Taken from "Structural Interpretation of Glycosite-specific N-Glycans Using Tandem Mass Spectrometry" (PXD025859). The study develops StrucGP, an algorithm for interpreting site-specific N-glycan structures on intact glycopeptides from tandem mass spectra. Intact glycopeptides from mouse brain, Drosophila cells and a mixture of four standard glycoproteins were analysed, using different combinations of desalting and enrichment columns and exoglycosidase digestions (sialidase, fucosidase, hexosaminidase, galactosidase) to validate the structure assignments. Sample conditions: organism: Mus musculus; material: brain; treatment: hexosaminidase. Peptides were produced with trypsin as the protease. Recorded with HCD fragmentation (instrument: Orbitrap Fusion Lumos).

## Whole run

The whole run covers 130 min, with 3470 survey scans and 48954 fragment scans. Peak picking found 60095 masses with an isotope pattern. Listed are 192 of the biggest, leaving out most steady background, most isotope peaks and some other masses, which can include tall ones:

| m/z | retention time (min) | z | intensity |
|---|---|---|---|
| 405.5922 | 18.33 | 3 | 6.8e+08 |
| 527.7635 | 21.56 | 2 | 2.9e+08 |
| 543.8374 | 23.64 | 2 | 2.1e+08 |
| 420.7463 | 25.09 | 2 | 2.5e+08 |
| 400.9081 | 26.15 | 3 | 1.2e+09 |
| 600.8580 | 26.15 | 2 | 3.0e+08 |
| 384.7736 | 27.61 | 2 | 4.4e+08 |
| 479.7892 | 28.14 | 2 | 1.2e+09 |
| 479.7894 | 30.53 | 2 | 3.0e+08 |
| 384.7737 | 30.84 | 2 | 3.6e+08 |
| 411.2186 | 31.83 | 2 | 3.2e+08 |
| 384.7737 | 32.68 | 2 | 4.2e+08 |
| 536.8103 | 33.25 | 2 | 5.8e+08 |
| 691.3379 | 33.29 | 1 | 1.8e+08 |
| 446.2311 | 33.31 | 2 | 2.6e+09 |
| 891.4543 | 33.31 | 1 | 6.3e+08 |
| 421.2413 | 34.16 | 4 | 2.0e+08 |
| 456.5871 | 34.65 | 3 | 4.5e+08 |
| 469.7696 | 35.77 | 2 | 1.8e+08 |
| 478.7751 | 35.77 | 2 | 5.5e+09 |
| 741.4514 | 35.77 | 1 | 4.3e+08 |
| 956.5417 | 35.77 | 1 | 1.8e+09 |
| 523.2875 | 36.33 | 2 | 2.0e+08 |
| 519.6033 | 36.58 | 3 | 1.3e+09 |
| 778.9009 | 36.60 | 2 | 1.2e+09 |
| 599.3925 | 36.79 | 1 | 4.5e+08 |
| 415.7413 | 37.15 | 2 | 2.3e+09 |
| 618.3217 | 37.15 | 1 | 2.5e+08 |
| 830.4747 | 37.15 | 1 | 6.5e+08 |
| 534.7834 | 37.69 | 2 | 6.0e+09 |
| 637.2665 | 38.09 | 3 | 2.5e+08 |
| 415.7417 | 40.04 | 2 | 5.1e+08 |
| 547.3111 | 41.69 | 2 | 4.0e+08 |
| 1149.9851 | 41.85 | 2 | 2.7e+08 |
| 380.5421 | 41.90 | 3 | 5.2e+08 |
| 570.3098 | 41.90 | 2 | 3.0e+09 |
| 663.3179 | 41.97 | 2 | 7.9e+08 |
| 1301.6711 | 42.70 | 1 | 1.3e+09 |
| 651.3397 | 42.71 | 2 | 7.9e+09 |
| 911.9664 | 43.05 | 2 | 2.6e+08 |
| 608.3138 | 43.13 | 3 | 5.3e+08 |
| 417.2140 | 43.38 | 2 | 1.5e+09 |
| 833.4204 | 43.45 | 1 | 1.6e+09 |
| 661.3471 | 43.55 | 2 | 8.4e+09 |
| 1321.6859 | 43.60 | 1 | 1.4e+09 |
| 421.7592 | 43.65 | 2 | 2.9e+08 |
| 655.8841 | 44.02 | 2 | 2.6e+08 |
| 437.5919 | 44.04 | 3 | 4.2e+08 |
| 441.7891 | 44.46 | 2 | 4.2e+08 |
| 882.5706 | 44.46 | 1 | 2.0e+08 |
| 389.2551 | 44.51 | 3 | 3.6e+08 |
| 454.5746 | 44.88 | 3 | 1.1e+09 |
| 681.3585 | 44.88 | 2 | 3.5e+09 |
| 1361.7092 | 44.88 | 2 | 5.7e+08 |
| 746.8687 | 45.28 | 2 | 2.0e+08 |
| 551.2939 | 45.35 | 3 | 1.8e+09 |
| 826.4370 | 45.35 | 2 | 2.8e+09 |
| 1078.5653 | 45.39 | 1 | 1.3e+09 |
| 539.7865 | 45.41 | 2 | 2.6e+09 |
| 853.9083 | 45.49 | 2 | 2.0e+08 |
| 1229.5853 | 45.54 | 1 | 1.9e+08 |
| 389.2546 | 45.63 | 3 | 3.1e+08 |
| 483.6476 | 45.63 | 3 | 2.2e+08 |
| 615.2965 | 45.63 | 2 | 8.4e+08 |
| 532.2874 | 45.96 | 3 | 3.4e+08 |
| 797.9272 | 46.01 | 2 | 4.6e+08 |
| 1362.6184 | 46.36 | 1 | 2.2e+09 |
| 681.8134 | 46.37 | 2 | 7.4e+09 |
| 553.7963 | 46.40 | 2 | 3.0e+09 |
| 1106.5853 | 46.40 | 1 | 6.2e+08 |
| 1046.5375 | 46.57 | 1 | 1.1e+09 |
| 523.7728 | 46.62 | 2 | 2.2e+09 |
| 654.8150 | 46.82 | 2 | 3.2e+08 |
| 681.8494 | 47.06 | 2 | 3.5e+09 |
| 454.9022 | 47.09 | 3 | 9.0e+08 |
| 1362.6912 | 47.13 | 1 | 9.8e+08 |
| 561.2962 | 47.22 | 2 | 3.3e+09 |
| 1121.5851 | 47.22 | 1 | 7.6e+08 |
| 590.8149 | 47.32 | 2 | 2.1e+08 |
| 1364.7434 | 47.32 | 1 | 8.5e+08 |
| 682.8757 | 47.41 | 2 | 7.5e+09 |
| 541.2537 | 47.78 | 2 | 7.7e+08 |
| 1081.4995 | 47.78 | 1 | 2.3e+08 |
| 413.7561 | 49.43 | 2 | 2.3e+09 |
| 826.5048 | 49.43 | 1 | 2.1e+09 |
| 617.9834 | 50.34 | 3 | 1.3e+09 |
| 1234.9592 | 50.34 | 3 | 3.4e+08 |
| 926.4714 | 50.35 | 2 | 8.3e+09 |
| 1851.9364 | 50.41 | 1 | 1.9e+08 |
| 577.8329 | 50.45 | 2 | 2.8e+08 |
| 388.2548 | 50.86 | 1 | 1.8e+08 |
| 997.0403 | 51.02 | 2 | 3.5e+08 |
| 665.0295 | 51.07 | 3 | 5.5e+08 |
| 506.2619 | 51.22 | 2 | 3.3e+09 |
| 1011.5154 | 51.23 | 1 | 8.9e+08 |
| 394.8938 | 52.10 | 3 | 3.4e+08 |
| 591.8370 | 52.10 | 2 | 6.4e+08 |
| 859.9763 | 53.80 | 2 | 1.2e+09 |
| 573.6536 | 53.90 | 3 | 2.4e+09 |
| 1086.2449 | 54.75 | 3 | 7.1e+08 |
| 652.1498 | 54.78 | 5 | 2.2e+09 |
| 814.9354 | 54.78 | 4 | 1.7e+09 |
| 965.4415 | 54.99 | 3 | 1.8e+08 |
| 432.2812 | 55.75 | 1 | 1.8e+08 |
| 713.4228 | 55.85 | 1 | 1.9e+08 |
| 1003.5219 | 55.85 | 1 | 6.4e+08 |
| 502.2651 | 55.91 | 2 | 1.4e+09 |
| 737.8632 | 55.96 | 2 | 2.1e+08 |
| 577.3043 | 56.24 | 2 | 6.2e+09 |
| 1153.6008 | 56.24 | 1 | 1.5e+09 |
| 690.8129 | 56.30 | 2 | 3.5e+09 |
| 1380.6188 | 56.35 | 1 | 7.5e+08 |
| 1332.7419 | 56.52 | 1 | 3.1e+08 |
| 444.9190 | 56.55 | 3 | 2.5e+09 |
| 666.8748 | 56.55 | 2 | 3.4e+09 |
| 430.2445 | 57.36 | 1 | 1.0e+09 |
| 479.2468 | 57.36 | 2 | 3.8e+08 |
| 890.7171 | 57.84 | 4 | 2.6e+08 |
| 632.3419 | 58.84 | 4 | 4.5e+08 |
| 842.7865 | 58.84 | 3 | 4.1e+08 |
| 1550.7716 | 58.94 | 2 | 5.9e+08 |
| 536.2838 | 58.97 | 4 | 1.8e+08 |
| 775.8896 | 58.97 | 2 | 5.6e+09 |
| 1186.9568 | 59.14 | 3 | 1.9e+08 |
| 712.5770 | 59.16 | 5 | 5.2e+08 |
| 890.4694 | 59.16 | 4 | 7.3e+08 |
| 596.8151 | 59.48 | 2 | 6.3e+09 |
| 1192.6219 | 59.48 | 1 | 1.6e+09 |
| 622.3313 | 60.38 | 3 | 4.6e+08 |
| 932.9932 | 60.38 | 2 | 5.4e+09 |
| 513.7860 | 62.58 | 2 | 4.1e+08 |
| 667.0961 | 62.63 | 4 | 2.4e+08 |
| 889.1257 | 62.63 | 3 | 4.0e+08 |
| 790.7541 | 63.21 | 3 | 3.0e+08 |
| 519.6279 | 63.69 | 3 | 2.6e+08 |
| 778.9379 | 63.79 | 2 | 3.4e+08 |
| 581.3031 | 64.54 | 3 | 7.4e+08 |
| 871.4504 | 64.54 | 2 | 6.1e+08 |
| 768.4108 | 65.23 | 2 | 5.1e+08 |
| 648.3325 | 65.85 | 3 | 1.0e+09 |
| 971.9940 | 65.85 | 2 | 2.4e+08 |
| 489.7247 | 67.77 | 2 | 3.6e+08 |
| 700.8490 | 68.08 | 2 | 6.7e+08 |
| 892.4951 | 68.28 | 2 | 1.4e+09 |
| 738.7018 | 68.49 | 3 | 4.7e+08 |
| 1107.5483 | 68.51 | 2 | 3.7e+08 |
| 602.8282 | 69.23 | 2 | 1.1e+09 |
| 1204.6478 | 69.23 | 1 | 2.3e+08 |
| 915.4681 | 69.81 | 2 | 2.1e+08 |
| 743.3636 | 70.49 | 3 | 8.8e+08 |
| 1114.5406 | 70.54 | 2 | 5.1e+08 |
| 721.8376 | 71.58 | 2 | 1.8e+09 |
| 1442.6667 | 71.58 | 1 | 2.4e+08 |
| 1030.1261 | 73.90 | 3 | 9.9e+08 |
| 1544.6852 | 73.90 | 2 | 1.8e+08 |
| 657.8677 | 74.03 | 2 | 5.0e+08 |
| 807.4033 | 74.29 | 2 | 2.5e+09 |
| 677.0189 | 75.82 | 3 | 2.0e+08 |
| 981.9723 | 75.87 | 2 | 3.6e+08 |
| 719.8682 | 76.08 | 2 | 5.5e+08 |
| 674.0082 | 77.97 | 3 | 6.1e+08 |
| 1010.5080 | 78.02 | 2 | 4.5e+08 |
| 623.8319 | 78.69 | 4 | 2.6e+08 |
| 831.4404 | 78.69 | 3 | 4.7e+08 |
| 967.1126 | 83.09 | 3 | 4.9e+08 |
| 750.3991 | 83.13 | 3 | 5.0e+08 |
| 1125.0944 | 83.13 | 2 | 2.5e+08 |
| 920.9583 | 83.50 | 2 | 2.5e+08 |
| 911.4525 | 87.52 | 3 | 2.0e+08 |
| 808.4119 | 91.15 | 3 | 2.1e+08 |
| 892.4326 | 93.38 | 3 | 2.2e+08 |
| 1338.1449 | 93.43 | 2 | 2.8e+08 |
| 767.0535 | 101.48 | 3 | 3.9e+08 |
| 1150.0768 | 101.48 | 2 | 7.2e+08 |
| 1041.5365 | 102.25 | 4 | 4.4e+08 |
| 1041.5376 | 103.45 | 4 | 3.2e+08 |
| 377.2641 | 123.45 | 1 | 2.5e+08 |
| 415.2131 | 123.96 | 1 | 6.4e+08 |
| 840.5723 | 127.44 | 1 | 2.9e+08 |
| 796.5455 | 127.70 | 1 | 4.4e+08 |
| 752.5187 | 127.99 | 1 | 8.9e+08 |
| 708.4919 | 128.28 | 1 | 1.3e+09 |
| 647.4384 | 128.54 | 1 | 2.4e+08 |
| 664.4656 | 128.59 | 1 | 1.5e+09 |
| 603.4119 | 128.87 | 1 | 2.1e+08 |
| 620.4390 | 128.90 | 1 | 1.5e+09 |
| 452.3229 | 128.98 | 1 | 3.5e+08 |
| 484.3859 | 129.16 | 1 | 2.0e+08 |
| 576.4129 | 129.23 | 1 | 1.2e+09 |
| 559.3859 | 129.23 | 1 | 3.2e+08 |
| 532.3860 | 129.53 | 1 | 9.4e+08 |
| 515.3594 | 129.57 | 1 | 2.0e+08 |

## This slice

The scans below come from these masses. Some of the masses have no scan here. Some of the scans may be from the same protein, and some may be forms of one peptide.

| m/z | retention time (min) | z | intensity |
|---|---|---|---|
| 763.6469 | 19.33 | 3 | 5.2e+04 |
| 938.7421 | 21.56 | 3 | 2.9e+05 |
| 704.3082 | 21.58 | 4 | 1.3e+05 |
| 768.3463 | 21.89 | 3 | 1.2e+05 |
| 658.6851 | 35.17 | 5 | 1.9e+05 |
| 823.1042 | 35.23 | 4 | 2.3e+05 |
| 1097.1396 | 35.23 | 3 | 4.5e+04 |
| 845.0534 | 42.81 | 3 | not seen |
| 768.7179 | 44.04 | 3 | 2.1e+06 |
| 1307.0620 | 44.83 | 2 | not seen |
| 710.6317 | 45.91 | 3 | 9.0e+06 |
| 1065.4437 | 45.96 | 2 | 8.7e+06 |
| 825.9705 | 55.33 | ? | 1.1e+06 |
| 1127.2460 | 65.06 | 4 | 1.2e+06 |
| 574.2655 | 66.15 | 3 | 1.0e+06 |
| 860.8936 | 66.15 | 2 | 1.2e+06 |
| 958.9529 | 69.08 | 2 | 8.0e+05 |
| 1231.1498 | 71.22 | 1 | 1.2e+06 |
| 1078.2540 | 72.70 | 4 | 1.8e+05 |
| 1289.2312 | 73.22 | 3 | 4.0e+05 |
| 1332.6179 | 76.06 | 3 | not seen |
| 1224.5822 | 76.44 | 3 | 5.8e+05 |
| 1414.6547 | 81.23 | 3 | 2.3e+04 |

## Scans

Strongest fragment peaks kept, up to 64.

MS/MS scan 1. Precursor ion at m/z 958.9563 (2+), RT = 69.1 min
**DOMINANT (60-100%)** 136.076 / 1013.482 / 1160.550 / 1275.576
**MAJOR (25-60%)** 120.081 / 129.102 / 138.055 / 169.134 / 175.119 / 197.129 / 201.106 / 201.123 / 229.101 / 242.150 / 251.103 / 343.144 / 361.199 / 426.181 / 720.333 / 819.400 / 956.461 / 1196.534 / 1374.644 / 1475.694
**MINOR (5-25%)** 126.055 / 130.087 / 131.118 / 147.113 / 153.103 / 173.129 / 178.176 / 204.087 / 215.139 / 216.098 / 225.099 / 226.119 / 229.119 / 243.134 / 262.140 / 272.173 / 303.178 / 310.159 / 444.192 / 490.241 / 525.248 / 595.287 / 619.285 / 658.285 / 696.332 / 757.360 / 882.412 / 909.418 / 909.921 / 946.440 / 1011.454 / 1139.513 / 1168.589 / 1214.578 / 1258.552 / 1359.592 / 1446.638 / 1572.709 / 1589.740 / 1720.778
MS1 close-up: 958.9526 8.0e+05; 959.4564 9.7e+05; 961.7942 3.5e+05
Ranked matches:
1. VPMNTVDFGHVTEEWR (99%)
Source protein: Synaptotagmin-1 (Syt1, P46096)
Labelled peaks: [(120.081, "immonium F"), (169.134, "a2"), (173.129, "TV-CO internal"), (175.119, "y1"), (197.129, "b2"), (201.106, "PM-CO internal"), (201.123, "TV internal"), (216.098, "NT internal"), (229.101, "PM internal"), (310.159, "b3-H2O"), (343.144, "PMN internal"), (361.199, "y2"), (444.192, "PMNT internal"), (490.241, "y3"), (525.248, "b5-H2O"), (619.285, "y4"), (658.285, "PMNTVD internal"), (720.333, "y5"), (757.360, "b7"), (819.400, "y6"), (909.418, "y15²⁺"), (909.921, "y15²⁺ isotope"), (956.461, "y7"), (1013.482, "y8"), (1160.550, "y9"), (1258.552, "y10-NH3"), (1275.576, "y10"), (1374.644, "y11"), (1475.694, "y12"), (1572.709, "y13-NH3"), (1589.740, "y13"), (1720.778, "y14")]

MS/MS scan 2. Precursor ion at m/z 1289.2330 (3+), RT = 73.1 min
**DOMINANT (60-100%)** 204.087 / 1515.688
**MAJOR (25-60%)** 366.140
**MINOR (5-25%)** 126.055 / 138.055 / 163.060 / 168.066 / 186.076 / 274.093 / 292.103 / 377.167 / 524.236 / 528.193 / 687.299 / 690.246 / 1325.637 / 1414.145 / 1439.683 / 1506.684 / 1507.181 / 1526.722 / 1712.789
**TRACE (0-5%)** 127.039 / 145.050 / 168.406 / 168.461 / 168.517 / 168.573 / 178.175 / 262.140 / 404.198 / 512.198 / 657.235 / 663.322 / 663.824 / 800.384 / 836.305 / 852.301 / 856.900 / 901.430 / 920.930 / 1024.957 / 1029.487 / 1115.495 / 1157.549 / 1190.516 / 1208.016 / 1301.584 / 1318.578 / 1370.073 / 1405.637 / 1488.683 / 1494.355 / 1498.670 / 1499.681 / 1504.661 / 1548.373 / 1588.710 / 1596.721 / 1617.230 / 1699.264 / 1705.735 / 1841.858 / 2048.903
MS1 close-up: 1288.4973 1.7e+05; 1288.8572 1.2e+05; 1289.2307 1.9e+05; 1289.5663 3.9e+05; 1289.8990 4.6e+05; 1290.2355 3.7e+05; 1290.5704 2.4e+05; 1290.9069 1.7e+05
Ranked matches:
1. VDQNDNTSLQWSNPAQQTLYFDDK, glycosylated (about 1038 Da of glycan, composition uncertain) (90%)
Source protein: Cell adhesion molecule 2 (Cadm2, Q8BLQ9)
Labelled peaks: [(138.055, "oxonium HexNAc fragment"), (168.066, "oxonium HexNAc-2H2O"), (186.076, "oxonium HexNAc-H2O"), (204.087, "oxonium HexNAc"), (262.140, "y2"), (366.140, "oxonium HexHexNAc"), (377.167, "y3"), (512.198, "oxonium HexHexNAcFuc"), (524.236, "y4"), (528.193, "oxonium Hex2HexNAc"), (663.322, "y11²⁺"), (663.824, "y11²⁺ isotope"), (687.299, "y5"), (800.384, "y6"), (856.900, "y14²⁺"), (901.430, "y7"), (920.930, "y15²⁺"), (1029.487, "y8"), (1115.495, "b10"), (1157.549, "y9"), (1301.584, "b11"), (1325.637, "y11"), (1414.145, "Y0²⁺"), (1439.683, "y12"), (1515.688, "Y1²⁺"), (1526.722, "y13"), (1588.710, "Y1+Fuc²⁺"), (1617.230, "Y2²⁺"), (1712.789, "y14")]

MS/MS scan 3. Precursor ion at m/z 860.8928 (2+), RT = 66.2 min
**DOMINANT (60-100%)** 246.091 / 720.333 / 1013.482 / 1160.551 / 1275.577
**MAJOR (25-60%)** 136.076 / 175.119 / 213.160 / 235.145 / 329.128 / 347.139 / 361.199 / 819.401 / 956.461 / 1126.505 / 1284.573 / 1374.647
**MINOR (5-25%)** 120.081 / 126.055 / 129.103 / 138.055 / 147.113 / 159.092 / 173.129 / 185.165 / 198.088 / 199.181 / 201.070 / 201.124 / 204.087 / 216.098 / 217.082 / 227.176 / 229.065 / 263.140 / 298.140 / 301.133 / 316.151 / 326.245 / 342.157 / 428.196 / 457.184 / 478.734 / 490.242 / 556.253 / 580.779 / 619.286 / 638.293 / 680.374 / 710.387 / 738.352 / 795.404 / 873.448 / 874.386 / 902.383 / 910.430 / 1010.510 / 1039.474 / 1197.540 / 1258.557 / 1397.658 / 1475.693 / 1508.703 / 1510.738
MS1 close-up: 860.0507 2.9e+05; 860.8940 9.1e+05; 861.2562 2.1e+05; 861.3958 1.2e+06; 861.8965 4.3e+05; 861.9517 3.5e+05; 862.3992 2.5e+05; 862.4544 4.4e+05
Against scan 1, the neutral mass is about 196.13 Da lighter. Recurring here: scan 1's y5, y6, y7, y8, y9, y10, y11 and y12.
Ranked matches:
1. MNTVDFGHVTEEWR (99%)
Source protein: Synaptotagmin-1 (Syt1, P46096)
Labelled peaks: [(120.081, "immonium F"), (159.092, "immonium W"), (173.129, "TV-CO internal"), (175.119, "y1"), (198.088, "NT-H2O internal"), (201.124, "TV internal"), (216.098, "NT internal"), (229.065, "b2-NH3"), (246.091, "b2"), (298.140, "TVD-H2O internal"), (316.151, "TVD internal"), (329.128, "b3-H2O"), (342.157, "FGH internal"), (347.139, "b3"), (361.199, "y2"), (428.196, "b4-H2O"), (457.184, "DFGH internal"), (478.734, "y7²⁺"), (490.242, "y3"), (580.779, "y9²⁺"), (619.286, "y4"), (638.293, "y10²⁺"), (720.333, "y5"), (738.352, "y12²⁺"), (819.401, "y6"), (874.386, "a8"), (902.383, "b8"), (956.461, "y7"), (1013.482, "y8"), (1160.551, "y9"), (1258.557, "y10-NH3"), (1275.577, "y10"), (1374.647, "y11"), (1475.693, "y12")]

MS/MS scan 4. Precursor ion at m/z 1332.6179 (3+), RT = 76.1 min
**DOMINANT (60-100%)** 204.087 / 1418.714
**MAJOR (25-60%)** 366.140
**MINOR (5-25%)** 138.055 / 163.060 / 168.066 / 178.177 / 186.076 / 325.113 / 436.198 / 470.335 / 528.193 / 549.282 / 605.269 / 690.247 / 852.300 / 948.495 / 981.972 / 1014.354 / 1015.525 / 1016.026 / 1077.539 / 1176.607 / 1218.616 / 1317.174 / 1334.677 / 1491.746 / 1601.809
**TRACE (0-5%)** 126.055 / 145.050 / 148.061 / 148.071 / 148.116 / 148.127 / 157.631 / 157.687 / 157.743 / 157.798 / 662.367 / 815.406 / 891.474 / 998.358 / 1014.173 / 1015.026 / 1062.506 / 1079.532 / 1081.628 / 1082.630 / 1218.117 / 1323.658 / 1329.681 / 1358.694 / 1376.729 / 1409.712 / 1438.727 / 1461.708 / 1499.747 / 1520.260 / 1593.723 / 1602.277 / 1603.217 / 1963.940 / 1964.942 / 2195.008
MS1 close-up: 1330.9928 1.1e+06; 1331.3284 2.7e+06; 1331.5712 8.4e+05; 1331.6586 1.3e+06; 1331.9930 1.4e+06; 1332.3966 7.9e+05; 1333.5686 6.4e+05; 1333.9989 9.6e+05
Ranked matches:
1. GSQGQFPLTQN[+1362.4808]VTVVEGGTAILTC[+57.0215]R (90%)
Source protein: Cell adhesion molecule 2 (Cadm2, Q8BLQ9)
Labelled peaks: [(138.055, "oxonium HexNAc fragment"), (168.066, "oxonium HexNAc-2H2O"), (186.076, "oxonium HexNAc-H2O"), (204.087, "oxonium HexNAc"), (366.140, "oxonium HexHexNAc"), (436.198, "y3"), (528.193, "oxonium Hex2HexNAc"), (549.282, "y4"), (605.269, "b6"), (662.367, "y5"), (815.406, "b8"), (891.474, "y8"), (948.495, "y9"), (1077.539, "y10"), (1176.607, "y11"), (1317.174, "Y0²⁺"), (1376.729, "y13"), (1418.714, "Y1²⁺"), (1491.746, "Y1+Fuc²⁺"), (1520.260, "Y2²⁺")]

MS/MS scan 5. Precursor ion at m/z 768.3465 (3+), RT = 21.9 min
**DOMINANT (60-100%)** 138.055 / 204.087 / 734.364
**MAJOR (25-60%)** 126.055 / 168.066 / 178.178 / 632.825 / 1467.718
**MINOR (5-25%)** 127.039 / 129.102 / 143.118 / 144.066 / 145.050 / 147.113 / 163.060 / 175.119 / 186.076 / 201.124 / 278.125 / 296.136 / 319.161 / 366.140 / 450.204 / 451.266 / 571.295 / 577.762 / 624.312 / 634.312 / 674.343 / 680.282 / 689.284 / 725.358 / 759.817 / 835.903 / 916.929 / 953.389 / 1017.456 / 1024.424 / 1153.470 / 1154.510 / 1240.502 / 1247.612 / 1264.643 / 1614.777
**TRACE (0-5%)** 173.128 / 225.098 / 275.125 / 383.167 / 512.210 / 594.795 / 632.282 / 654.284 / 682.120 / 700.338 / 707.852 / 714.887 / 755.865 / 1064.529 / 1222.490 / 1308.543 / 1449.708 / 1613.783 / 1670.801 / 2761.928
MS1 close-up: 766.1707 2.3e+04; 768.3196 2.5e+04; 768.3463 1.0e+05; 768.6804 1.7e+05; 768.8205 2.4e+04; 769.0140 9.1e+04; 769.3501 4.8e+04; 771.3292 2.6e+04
Ranked matches:
1. SLLHN[+1038.3751]ETSAHR (90%)
Source protein: Neuronal pentraxin-2 (Nptx2, O70340)
Labelled peaks: [(138.055, "oxonium HexNAc fragment"), (144.066, "oxonium HexNAc fragment"), (168.066, "oxonium HexNAc-2H2O"), (173.128, "a2"), (175.119, "y1"), (186.076, "oxonium HexNAc-H2O"), (201.124, "b2"), (204.087, "oxonium HexNAc"), (278.125, "SAH-H2O internal"), (296.136, "SAH internal"), (366.140, "oxonium HexHexNAc"), (451.266, "b4"), (571.295, "y5"), (632.825, "Y0²⁺"), (700.338, "y6"), (734.364, "Y1²⁺"), (835.903, "Y2²⁺"), (916.929, "Y3²⁺"), (1064.529, "y9"), (1264.643, "Y0"), (1467.718, "Y1"), (1613.783, "Y1+Fuc"), (1670.801, "Y2")]

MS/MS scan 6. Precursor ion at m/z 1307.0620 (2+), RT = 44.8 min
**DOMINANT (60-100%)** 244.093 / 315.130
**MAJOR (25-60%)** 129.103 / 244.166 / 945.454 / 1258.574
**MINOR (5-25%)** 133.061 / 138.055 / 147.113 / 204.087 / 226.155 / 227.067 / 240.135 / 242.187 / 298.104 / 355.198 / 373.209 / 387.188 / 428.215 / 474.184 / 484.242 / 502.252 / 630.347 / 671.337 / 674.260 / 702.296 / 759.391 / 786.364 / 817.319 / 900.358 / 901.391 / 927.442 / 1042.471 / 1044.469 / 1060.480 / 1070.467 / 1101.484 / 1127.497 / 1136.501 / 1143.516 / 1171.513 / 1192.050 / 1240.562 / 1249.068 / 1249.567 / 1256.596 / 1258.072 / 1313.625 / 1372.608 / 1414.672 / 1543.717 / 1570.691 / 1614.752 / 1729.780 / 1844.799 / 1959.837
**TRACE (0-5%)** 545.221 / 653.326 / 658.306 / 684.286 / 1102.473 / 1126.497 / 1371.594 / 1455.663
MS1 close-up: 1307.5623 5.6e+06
Ranked matches:
1. DQALKDDDAETGLT[+79.9663]DGEEKEEPK (98%)
Source protein: Synaptotagmin-1 (Syt1, P46096)
Labelled peaks: [(129.103, "y1-H2O"), (147.113, "y1"), (226.155, "y2-H2O"), (227.067, "b2-NH3"), (242.187, "LK internal"), (244.093, "b2"), (244.166, "y2"), (298.104, "b3-NH3"), (315.130, "b3"), (355.198, "y3-H2O"), (373.209, "y3"), (387.188, "EEK internal"), (428.215, "b4"), (474.184, "KDDD internal"), (484.242, "y4-H2O"), (502.252, "y4"), (630.347, "y5"), (653.326, "b6-H2O"), (671.337, "b6"), (759.391, "y6"), (786.364, "b7"), (901.391, "b8"), (927.442, "y8-H2O"), (945.454, "y8"), (1042.471, "y9-H2O"), (1044.469, "y19-H3PO4²⁺"), (1060.480, "y9"), (1136.501, "b21-H3PO4²⁺"), (1143.516, "y10-H3PO4"), (1256.596, "y11-H3PO4"), (1258.072, "prec-H3PO4²⁺"), (1258.574, "prec-H3PO4²⁺ isotope"), (1313.625, "y12-H3PO4"), (1414.672, "y13-H3PO4"), (1455.663, "b14-H3PO4"), (1543.717, "y14-H3PO4"), (1570.691, "b15-H3PO4"), (1614.752, "y15-H3PO4"), (1729.780, "y16-H3PO4"), (1844.799, "y17-H3PO4"), (1959.837, "y18-H3PO4")]

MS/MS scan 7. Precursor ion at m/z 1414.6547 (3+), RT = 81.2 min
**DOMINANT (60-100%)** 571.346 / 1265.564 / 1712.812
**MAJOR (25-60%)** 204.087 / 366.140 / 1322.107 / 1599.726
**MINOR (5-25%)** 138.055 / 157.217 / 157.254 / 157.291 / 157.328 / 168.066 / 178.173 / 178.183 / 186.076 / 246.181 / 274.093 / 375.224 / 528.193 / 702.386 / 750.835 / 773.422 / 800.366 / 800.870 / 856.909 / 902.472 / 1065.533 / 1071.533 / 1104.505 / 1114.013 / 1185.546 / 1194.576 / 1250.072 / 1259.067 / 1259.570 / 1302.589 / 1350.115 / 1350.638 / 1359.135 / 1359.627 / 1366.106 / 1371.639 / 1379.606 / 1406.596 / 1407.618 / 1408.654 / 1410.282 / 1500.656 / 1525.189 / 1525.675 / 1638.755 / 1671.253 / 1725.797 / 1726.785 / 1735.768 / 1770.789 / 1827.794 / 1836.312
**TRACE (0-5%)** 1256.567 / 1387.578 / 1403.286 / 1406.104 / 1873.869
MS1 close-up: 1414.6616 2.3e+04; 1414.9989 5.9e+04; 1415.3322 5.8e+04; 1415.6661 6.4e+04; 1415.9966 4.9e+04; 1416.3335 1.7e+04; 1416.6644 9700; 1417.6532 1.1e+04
Ranked matches:
1. AAGTEC[+57.0215]LQASHC[+57.0215]TLVLPEGTEGSFSIDSEEYEAMPVEVK (90%)
Source protein: Acylglycerol kinase, mitochondrial (Agk, Q9ESW4)
Labelled peaks: [(246.181, "y2"), (375.224, "y3"), (571.346, "y5"), (702.386, "y6"), (750.835, "b14²⁺"), (773.422, "y7"), (800.366, "b15²⁺"), (800.870, "b15²⁺ isotope"), (856.909, "b16²⁺"), (902.472, "y8"), (1065.533, "y9"), (1104.505, "b21-H2O²⁺"), (1185.546, "b23²⁺"), (1194.576, "y10"), (1250.072, "b24-H2O²⁺"), (1256.567, "y23-H2O²⁺"), (1259.067, "b24²⁺"), (1259.570, "b24²⁺ isotope"), (1265.564, "y23²⁺"), (1302.589, "b25²⁺"), (1322.107, "y24²⁺"), (1350.115, "b26-H2O²⁺"), (1359.135, "b26²⁺"), (1359.627, "b26²⁺ isotope"), (1371.639, "y25²⁺"), (1387.578, "b13"), (1408.654, "prec-H2O³⁺"), (1500.656, "b14"), (1525.675, "y13"), (1599.726, "b15"), (1638.755, "y14"), (1712.812, "b16"), (1725.797, "y15"), (1770.789, "b33²⁺"), (1827.794, "b34-NH3²⁺"), (1836.312, "b34²⁺")]

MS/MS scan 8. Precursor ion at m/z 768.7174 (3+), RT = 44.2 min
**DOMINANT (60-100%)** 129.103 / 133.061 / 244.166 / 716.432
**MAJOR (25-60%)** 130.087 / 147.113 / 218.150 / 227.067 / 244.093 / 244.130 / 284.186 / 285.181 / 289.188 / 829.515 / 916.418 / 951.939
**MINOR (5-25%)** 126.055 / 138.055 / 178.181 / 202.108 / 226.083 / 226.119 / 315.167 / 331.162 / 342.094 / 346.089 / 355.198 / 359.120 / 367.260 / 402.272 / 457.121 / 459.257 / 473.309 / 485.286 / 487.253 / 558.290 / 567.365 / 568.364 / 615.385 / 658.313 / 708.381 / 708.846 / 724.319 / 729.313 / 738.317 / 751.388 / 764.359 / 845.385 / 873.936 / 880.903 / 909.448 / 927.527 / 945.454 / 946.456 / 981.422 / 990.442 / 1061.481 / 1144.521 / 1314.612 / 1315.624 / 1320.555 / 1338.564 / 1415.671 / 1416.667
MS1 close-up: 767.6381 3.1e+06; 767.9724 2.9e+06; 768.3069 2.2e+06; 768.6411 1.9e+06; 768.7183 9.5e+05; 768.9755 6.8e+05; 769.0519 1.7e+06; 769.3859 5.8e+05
Ranked matches:
1. KDSGVASTEDSSSSHITAAAIAAK (50%)
2. KDSGVASTEDSSSSHITAAALAAK (50%)
Source protein: Gephyrin (Gphn, Q8BUV3)
Labelled peaks for the leading candidate: [(129.103, "y1-H2O"), (130.087, "y1-NH3"), (147.113, "y1"), (218.150, "y2"), (226.119, "b2-H2O"), (244.130, "b2"), (289.188, "y3"), (315.167, "SGVA internal"), (331.162, "b3"), (402.272, "y4"), (459.257, "a5"), (473.309, "y5"), (487.253, "b5"), (558.290, "b6"), (615.385, "y7"), (716.432, "y8"), (729.313, "b15-H2O²⁺"), (738.317, "b15²⁺"), (829.515, "y9"), (845.385, "b17²⁺"), (873.936, "y18²⁺"), (880.903, "b18²⁺"), (909.448, "y19²⁺"), (916.418, "b19²⁺"), (951.939, "b20²⁺"), (990.442, "b10"), (1320.555, "b14-H2O"), (1338.564, "b14")]

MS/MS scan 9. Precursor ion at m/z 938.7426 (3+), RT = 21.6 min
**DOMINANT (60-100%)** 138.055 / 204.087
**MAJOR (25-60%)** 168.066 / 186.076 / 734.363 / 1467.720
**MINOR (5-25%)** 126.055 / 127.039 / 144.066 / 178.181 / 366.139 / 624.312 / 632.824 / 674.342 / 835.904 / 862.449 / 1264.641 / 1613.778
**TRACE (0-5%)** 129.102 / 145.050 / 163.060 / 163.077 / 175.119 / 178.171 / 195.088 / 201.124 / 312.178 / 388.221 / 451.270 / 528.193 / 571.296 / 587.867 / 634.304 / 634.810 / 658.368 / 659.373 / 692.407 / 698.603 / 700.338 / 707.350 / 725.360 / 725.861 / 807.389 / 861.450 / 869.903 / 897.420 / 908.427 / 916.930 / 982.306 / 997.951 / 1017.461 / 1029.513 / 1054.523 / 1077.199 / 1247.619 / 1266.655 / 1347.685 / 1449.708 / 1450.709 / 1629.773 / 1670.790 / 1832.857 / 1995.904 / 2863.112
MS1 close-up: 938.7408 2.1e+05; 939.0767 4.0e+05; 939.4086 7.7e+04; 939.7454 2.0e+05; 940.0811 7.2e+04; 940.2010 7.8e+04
Ranked matches:
1. SLLHNETSAHR with an N-glycan of about 1550 Da, composition not settled (90%)
Source protein: Neuronal pentraxin-2 (Nptx2, O70340)
Labelled peaks: [(138.055, "oxonium HexNAc fragment"), (144.066, "oxonium HexNAc fragment"), (168.066, "oxonium HexNAc-2H2O"), (175.119, "y1"), (186.076, "oxonium HexNAc-H2O"), (201.124, "b2"), (204.087, "oxonium HexNAc"), (312.178, "y2"), (366.139, "oxonium HexHexNAc"), (451.270, "b4"), (528.193, "oxonium Hex2HexNAc"), (571.296, "y5"), (632.824, "Y0²⁺"), (700.338, "y6"), (734.363, "Y1²⁺"), (807.389, "Y1+Fuc²⁺"), (835.904, "Y2²⁺"), (916.930, "Y3²⁺"), (997.951, "Y4²⁺"), (1264.641, "Y0"), (1467.720, "Y1"), (1613.778, "Y1+Fuc"), (1670.790, "Y2"), (1832.857, "Y3")]

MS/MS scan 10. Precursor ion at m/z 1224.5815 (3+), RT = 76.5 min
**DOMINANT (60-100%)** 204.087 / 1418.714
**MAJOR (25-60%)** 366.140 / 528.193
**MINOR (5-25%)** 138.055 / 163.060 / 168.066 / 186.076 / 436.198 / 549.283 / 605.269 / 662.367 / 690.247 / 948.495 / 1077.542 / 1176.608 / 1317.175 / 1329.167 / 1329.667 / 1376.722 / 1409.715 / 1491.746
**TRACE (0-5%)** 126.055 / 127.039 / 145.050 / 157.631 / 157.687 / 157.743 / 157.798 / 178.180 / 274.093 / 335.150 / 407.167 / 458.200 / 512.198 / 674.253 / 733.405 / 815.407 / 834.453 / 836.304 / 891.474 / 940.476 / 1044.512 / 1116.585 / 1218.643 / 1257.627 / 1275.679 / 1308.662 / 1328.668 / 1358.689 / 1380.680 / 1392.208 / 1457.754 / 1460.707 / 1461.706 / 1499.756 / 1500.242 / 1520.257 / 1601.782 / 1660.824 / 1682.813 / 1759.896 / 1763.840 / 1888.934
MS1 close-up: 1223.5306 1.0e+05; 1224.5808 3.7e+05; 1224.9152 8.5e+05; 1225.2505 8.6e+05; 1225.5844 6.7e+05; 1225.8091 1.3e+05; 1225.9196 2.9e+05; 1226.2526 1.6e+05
Ranked matches:
1. GSQGQFPLTQN[+1038.3751]VTVVEGGTAILTC[+57.0215]R (90%)
Source protein: Cell adhesion molecule 2 (Cadm2, Q8BLQ9)
Labelled peaks: [(138.055, "oxonium HexNAc fragment"), (168.066, "oxonium HexNAc-2H2O"), (186.076, "oxonium HexNAc-H2O"), (204.087, "oxonium HexNAc"), (335.150, "y2"), (366.140, "oxonium HexHexNAc"), (436.198, "y3"), (458.200, "b5"), (512.198, "oxonium HexHexNAcFuc"), (528.193, "oxonium Hex2HexNAc"), (549.283, "y4"), (605.269, "b6"), (662.367, "y5"), (733.405, "y6"), (815.407, "b8"), (834.453, "y7"), (891.474, "y8"), (948.495, "y9"), (1044.512, "b10"), (1077.542, "y10"), (1176.608, "y11"), (1257.627, "b12"), (1275.679, "y12"), (1317.175, "Y0²⁺"), (1376.722, "y13"), (1418.714, "Y1²⁺"), (1457.754, "b14"), (1491.746, "Y1+Fuc²⁺"), (1520.257, "Y2²⁺")]

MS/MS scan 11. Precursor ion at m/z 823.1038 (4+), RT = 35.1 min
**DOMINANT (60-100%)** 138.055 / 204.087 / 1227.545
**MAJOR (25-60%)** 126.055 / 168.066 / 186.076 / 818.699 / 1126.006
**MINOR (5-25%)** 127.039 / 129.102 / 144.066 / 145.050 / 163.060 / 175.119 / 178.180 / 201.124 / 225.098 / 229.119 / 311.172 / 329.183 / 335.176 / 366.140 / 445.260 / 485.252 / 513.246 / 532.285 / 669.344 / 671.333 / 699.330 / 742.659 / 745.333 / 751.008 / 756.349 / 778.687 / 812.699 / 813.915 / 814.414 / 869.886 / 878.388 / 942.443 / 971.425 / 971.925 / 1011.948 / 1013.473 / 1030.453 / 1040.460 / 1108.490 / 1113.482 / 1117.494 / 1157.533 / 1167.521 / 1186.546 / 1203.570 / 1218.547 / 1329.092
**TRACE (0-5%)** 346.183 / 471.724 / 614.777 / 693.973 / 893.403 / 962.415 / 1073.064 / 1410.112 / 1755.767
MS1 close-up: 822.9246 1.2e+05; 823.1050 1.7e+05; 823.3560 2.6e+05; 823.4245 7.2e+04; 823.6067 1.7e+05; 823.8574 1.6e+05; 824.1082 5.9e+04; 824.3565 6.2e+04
Ranked matches:
1. VEFHWGHSNGSAGSEHSVNGR carrying about 1038 Da of N-glycan of unsettled composition (90%)
Source protein: Receptor-type tyrosine-protein phosphatase gamma (Ptprg, Q05909)
Labelled peaks: [(138.055, "oxonium HexNAc fragment"), (144.066, "oxonium HexNAc fragment"), (168.066, "oxonium HexNAc-2H2O"), (175.119, "y1"), (186.076, "oxonium HexNAc-H2O"), (201.124, "a2"), (204.087, "oxonium HexNAc"), (225.098, "HS internal"), (229.119, "b2"), (335.176, "y6²⁺"), (346.183, "y3"), (366.140, "oxonium HexHexNAc"), (471.724, "y9²⁺"), (485.252, "a4"), (513.246, "b4"), (532.285, "y5"), (669.344, "y6"), (671.333, "a5"), (699.330, "b5"), (751.008, "Y0³⁺"), (756.349, "b6"), (818.699, "Y1³⁺"), (869.886, "y17²⁺"), (893.403, "b7"), (942.443, "y9"), (1011.948, "y19²⁺"), (1013.473, "y10"), (1126.006, "Y0²⁺"), (1157.533, "y12"), (1227.545, "Y1²⁺"), (1329.092, "Y2²⁺"), (1410.112, "Y3²⁺")]

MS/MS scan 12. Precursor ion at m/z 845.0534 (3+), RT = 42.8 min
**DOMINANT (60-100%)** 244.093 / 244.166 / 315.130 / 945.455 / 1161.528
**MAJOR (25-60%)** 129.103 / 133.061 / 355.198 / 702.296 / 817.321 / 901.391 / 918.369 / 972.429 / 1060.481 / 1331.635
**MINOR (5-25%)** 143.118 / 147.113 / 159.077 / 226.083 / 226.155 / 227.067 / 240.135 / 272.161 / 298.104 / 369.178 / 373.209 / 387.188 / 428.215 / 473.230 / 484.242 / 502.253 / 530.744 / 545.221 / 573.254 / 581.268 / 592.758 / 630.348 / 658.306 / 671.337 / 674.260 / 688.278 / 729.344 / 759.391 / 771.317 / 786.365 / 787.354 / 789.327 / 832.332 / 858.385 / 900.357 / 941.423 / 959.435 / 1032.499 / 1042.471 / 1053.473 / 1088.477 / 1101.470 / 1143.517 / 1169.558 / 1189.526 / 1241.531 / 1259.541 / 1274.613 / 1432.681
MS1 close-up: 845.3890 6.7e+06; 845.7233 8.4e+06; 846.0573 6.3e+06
Compared with scan 6, the neutral mass is about 79.97 Da lighter. The peaks in common include that scan's y1, y2, y3, y4, y5, y6, y8 and y9.
Ranked matches:
1. DQALKDDDAETGLTDGEEKEEPK (99%)
Source protein: Synaptotagmin-1 (Syt1, P46096)
Labelled peaks: [(129.103, "y1-H2O"), (147.113, "y1"), (159.077, "TG internal"), (226.083, "b2-H2O"), (226.155, "y2-H2O"), (227.067, "b2-NH3"), (244.093, "b2"), (244.166, "y2"), (272.161, "TGL internal"), (298.104, "b3-NH3"), (315.130, "b3"), (355.198, "y3-H2O"), (369.178, "EEK-H2O internal"), (373.209, "y3"), (387.188, "EEK internal"), (428.215, "b4"), (473.230, "y8²⁺"), (484.242, "y4-H2O"), (502.253, "y4"), (530.744, "y9²⁺"), (581.268, "y10²⁺"), (592.758, "b11-H2O²⁺"), (630.348, "y5"), (671.337, "b6"), (759.391, "y6"), (786.365, "b7"), (901.391, "b8"), (945.455, "y8"), (972.429, "b9"), (1042.471, "y9-H2O"), (1053.473, "y19²⁺"), (1060.481, "y9"), (1101.470, "b10"), (1143.517, "y10-H2O"), (1161.528, "y10"), (1241.531, "b12-H2O"), (1259.541, "b12"), (1274.613, "y11"), (1331.635, "y12"), (1432.681, "y13")]

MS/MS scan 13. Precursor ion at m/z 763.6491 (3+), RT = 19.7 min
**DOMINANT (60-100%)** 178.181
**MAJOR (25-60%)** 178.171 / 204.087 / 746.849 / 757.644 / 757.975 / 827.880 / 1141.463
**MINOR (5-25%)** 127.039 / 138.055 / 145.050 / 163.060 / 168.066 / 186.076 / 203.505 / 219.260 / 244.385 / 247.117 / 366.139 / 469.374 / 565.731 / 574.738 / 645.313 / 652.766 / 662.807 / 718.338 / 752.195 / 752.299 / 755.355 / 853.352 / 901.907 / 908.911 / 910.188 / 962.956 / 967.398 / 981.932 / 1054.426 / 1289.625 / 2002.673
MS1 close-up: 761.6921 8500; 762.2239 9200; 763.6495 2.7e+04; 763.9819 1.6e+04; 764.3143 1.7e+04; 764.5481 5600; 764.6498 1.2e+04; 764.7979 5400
Ranked matches:
1. SC[+57.0215]SSHSSSNTLSSNTSSNSDDK (60%)
Source protein: Signal-induced proliferation-associated 1-like protein 2 (Sipa1l2, Q80TE4), if the peptide is right
Labelled peaks: [(565.731, "b11-H2O²⁺"), (574.738, "b11²⁺"), (652.766, "b13-H2O²⁺"), (752.299, "y7"), (757.644, "prec-H2O³⁺"), (757.975, "prec-NH3³⁺"), (853.352, "y8"), (967.398, "y9"), (1054.426, "y10"), (1141.463, "y11")]

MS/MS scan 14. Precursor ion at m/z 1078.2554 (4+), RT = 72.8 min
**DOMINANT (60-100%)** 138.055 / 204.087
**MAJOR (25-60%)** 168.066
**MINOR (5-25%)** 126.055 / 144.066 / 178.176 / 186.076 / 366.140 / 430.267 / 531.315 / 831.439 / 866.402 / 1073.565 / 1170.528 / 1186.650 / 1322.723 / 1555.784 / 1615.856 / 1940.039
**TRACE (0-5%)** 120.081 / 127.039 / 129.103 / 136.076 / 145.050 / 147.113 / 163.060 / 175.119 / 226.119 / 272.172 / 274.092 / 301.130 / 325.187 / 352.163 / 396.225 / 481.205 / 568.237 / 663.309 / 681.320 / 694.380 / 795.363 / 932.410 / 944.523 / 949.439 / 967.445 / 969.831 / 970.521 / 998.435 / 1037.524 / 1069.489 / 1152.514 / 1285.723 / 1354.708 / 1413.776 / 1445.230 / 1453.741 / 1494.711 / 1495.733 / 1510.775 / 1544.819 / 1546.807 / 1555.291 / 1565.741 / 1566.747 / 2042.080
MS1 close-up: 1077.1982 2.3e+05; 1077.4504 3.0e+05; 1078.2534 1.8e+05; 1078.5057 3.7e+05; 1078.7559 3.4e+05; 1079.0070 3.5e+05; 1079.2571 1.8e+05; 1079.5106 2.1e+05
Ranked matches:
1. VDHESLNATPQVAMQVLEIHYTPSVK plus an N-glycan near 1404 Da; its composition is open (90%)
Source protein: Cell adhesion molecule 2 (Cadm2, Q8BLQ9)
Labelled peaks: [(129.103, "y1-H2O"), (136.076, "immonium Y"), (138.055, "oxonium HexNAc fragment"), (144.066, "oxonium HexNAc fragment"), (147.113, "y1"), (168.066, "oxonium HexNAc-2H2O"), (186.076, "oxonium HexNAc-H2O"), (204.087, "oxonium HexNAc"), (226.119, "PQ internal"), (301.130, "HY internal"), (325.187, "PQV internal"), (352.163, "b3"), (366.140, "oxonium HexHexNAc"), (396.225, "y10³⁺"), (430.267, "y4"), (481.205, "b4"), (531.315, "y5"), (568.237, "b5"), (663.309, "b6-H2O"), (681.320, "b6"), (694.380, "y6"), (795.363, "b7"), (831.439, "y7"), (866.402, "b8"), (944.523, "y8"), (949.439, "b9-H2O"), (967.445, "b9"), (970.521, "y17²⁺"), (1073.565, "y9"), (1186.650, "y10"), (1285.723, "y11"), (1413.776, "y12"), (1453.741, "Y0²⁺"), (1544.819, "y13"), (1555.291, "Y1²⁺"), (1555.784, "Y1²⁺ isotope"), (1615.856, "y14"), (1940.039, "y17")]

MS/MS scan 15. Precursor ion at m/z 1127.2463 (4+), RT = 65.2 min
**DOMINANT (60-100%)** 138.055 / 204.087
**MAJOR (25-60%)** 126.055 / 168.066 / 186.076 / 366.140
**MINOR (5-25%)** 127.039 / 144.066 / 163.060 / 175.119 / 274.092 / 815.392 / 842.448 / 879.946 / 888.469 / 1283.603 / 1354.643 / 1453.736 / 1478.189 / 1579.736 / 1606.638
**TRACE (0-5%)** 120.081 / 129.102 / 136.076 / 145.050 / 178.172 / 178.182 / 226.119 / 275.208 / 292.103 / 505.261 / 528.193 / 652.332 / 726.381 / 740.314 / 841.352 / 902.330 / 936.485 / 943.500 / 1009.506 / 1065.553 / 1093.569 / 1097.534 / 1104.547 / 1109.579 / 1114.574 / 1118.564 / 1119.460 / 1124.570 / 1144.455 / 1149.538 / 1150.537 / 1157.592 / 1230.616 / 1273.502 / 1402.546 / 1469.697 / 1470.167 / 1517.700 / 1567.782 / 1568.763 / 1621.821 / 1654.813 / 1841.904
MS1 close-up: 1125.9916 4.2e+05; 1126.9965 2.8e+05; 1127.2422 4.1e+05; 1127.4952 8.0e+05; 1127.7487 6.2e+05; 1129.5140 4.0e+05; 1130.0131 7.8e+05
Ranked matches:
1. VDQNDNTSLQWSNPAQQTLYFDDKK plus an N-glycan near 1550 Da; its composition is open, taking the precursor as the M+1 isotope peak (90%)
Source protein: Cell adhesion molecule 2 (Cadm2, Q8BLQ9)
Labelled peaks: [(120.081, "immonium F"), (129.102, "y1-H2O"), (136.076, "immonium Y"), (138.055, "oxonium HexNAc fragment"), (144.066, "oxonium HexNAc fragment"), (168.066, "oxonium HexNAc-2H2O"), (186.076, "oxonium HexNAc-H2O"), (204.087, "oxonium HexNAc"), (275.208, "y2"), (366.140, "oxonium HexHexNAc"), (505.261, "y4"), (528.193, "oxonium Hex2HexNAc"), (652.332, "y5"), (815.392, "y6"), (1157.592, "y9"), (1453.736, "y12"), (1478.189, "Y0²⁺"), (1567.782, "y13"), (1579.736, "Y1²⁺"), (1654.813, "y14")]

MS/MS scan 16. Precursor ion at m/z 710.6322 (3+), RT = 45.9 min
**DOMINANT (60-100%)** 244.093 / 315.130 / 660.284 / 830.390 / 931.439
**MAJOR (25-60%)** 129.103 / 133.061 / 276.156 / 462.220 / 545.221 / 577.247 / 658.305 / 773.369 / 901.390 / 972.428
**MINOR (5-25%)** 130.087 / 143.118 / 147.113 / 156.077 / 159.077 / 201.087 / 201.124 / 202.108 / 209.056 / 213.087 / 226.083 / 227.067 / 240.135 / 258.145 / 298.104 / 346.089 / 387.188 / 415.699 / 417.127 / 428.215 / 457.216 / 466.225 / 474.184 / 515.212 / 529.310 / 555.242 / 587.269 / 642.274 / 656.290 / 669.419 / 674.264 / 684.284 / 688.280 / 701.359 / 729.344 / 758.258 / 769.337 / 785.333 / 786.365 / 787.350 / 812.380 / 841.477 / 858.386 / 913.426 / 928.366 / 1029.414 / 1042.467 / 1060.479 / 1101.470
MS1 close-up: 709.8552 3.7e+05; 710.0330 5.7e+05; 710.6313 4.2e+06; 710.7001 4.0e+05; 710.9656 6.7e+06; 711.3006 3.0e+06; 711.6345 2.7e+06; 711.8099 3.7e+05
Compared with scan 6, the neutral mass is about 483.23 Da lighter. Shared peaks include scan 6's b2, b3, b4, b7, b8 and y1. Moved by the same mass: scan 6's y6 to 276.156 (y2 here), y8 to 462.220 (y4 here), y9 to 577.247 (y5 here).
Ranked matches:
1. DQALKDDDAETGLT[+79.9663]DGEEK (99%)
Source protein: Synaptotagmin-1 (Syt1, P46096)
Labelled peaks: [(129.103, "y1-H2O"), (130.087, "y1-NH3"), (147.113, "y1"), (159.077, "TG internal"), (201.087, "AE internal"), (226.083, "b2-H2O"), (227.067, "b2-NH3"), (244.093, "b2"), (258.145, "y2-H2O"), (276.156, "y2"), (298.104, "b3-NH3"), (315.130, "b3"), (346.089, "DDD internal"), (387.188, "y3-H2O"), (415.699, "y8-H3PO4²⁺"), (417.127, "DDDA internal"), (428.215, "b4"), (462.220, "y4"), (466.225, "y9-H3PO4²⁺"), (474.184, "KDDD internal"), (515.212, "y9²⁺"), (577.247, "y5"), (660.284, "y6-H3PO4"), (758.258, "y6"), (769.337, "b7-NH3"), (773.369, "y7-H3PO4"), (786.365, "b7"), (830.390, "y8-H3PO4"), (901.390, "b8"), (928.366, "y8"), (931.439, "y9-H3PO4"), (972.428, "b9"), (1029.414, "y9"), (1060.479, "y10-H3PO4"), (1101.470, "b10")]

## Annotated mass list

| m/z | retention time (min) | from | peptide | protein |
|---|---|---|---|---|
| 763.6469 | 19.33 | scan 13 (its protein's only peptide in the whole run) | SC[+57.0215]SSHSSSNTLSSNTSSNSDDK (uncertain) | Sipa1l2, if the peptide is right (rests on one peptide) |
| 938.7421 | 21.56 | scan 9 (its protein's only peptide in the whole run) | SLLHNETSAHR carrying about 1550 Da of N-glycan of unsettled composition | Nptx2 (rests on one peptide) |
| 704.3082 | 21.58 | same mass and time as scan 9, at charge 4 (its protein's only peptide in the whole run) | SLLHNETSAHR plus an N-glycan near 1550 Da; its composition is open | Nptx2 (rests on one peptide) |
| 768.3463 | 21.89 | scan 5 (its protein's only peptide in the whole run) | SLLHN[+1038.3751]ETSAHR | Nptx2 (rests on one peptide) |
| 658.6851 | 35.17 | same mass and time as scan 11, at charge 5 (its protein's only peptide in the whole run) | VEFHWGHSNGSAGSEHSVNGR, glycosylated (about 1038 Da of glycan, composition uncertain) | Ptprg (rests on one peptide) |
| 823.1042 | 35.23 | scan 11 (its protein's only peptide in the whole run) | VEFHWGHSNGSAGSEHSVNGR plus an N-glycan near 1038 Da; its composition is open | Ptprg (rests on one peptide) |
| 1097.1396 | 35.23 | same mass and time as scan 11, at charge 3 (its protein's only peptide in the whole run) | VEFHWGHSNGSAGSEHSVNGR with an N-glycan of about 1038 Da, composition not settled | Ptprg (rests on one peptide) |
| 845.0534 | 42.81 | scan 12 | DQALKDDDAETGLTDGEEKEEPK | Syt1 |
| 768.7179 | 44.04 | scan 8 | KDSGVASTEDSSSSHITAAAIAAK (I or L uncertain) | Gphn |
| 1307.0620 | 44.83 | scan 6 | DQALKDDDAETGLT[+79.9663]DGEEKEEPK | Syt1 |
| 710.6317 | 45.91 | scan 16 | DQALKDDDAETGLT[+79.9663]DGEEK | Syt1 |
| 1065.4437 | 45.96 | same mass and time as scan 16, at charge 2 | DQALKDDDAETGLT[+79.9663]DGEEK | Syt1 |
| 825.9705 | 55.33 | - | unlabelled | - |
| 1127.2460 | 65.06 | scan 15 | VDQNDNTSLQWSNPAQQTLYFDDKK plus an N-glycan near 1550 Da; its composition is open, taking the precursor as the M+1 isotope peak | Cadm2 |
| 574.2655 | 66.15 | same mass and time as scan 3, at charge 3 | MNTVDFGHVTEEWR | Syt1 |
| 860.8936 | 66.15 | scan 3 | MNTVDFGHVTEEWR | Syt1 |
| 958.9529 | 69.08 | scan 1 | VPMNTVDFGHVTEEWR | Syt1 |
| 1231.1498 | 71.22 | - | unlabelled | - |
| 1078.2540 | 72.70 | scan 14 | VDHESLNATPQVAMQVLEIHYTPSVK carrying about 1404 Da of N-glycan of unsettled composition | Cadm2 |
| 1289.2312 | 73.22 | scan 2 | VDQNDNTSLQWSNPAQQTLYFDDK with an N-glycan of about 1038 Da, composition not settled | Cadm2 |
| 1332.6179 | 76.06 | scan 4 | GSQGQFPLTQN[+1362.4808]VTVVEGGTAILTC[+57.0215]R | Cadm2 |
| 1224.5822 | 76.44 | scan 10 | GSQGQFPLTQN[+1038.3751]VTVVEGGTAILTC[+57.0215]R | Cadm2 |
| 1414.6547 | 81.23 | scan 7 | AAGTEC[+57.0215]LQASHC[+57.0215]TLVLPEGTEGSFSIDSEEYEAMPVEVK | Agk |

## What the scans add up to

- Scans 1, 3, 6, 12 and 16: 4 peptides of Synaptotagmin-1 (Syt1, P46096). These scans cover residues 115-137 and 245-260 of its 421 residues.
- Scans 2, 4, 10, 14 and 15: 4 peptides of Cell adhesion molecule 2 (Cadm2, Q8BLQ9). These scans cover residues 21-70 and 205-230 of its 435 residues.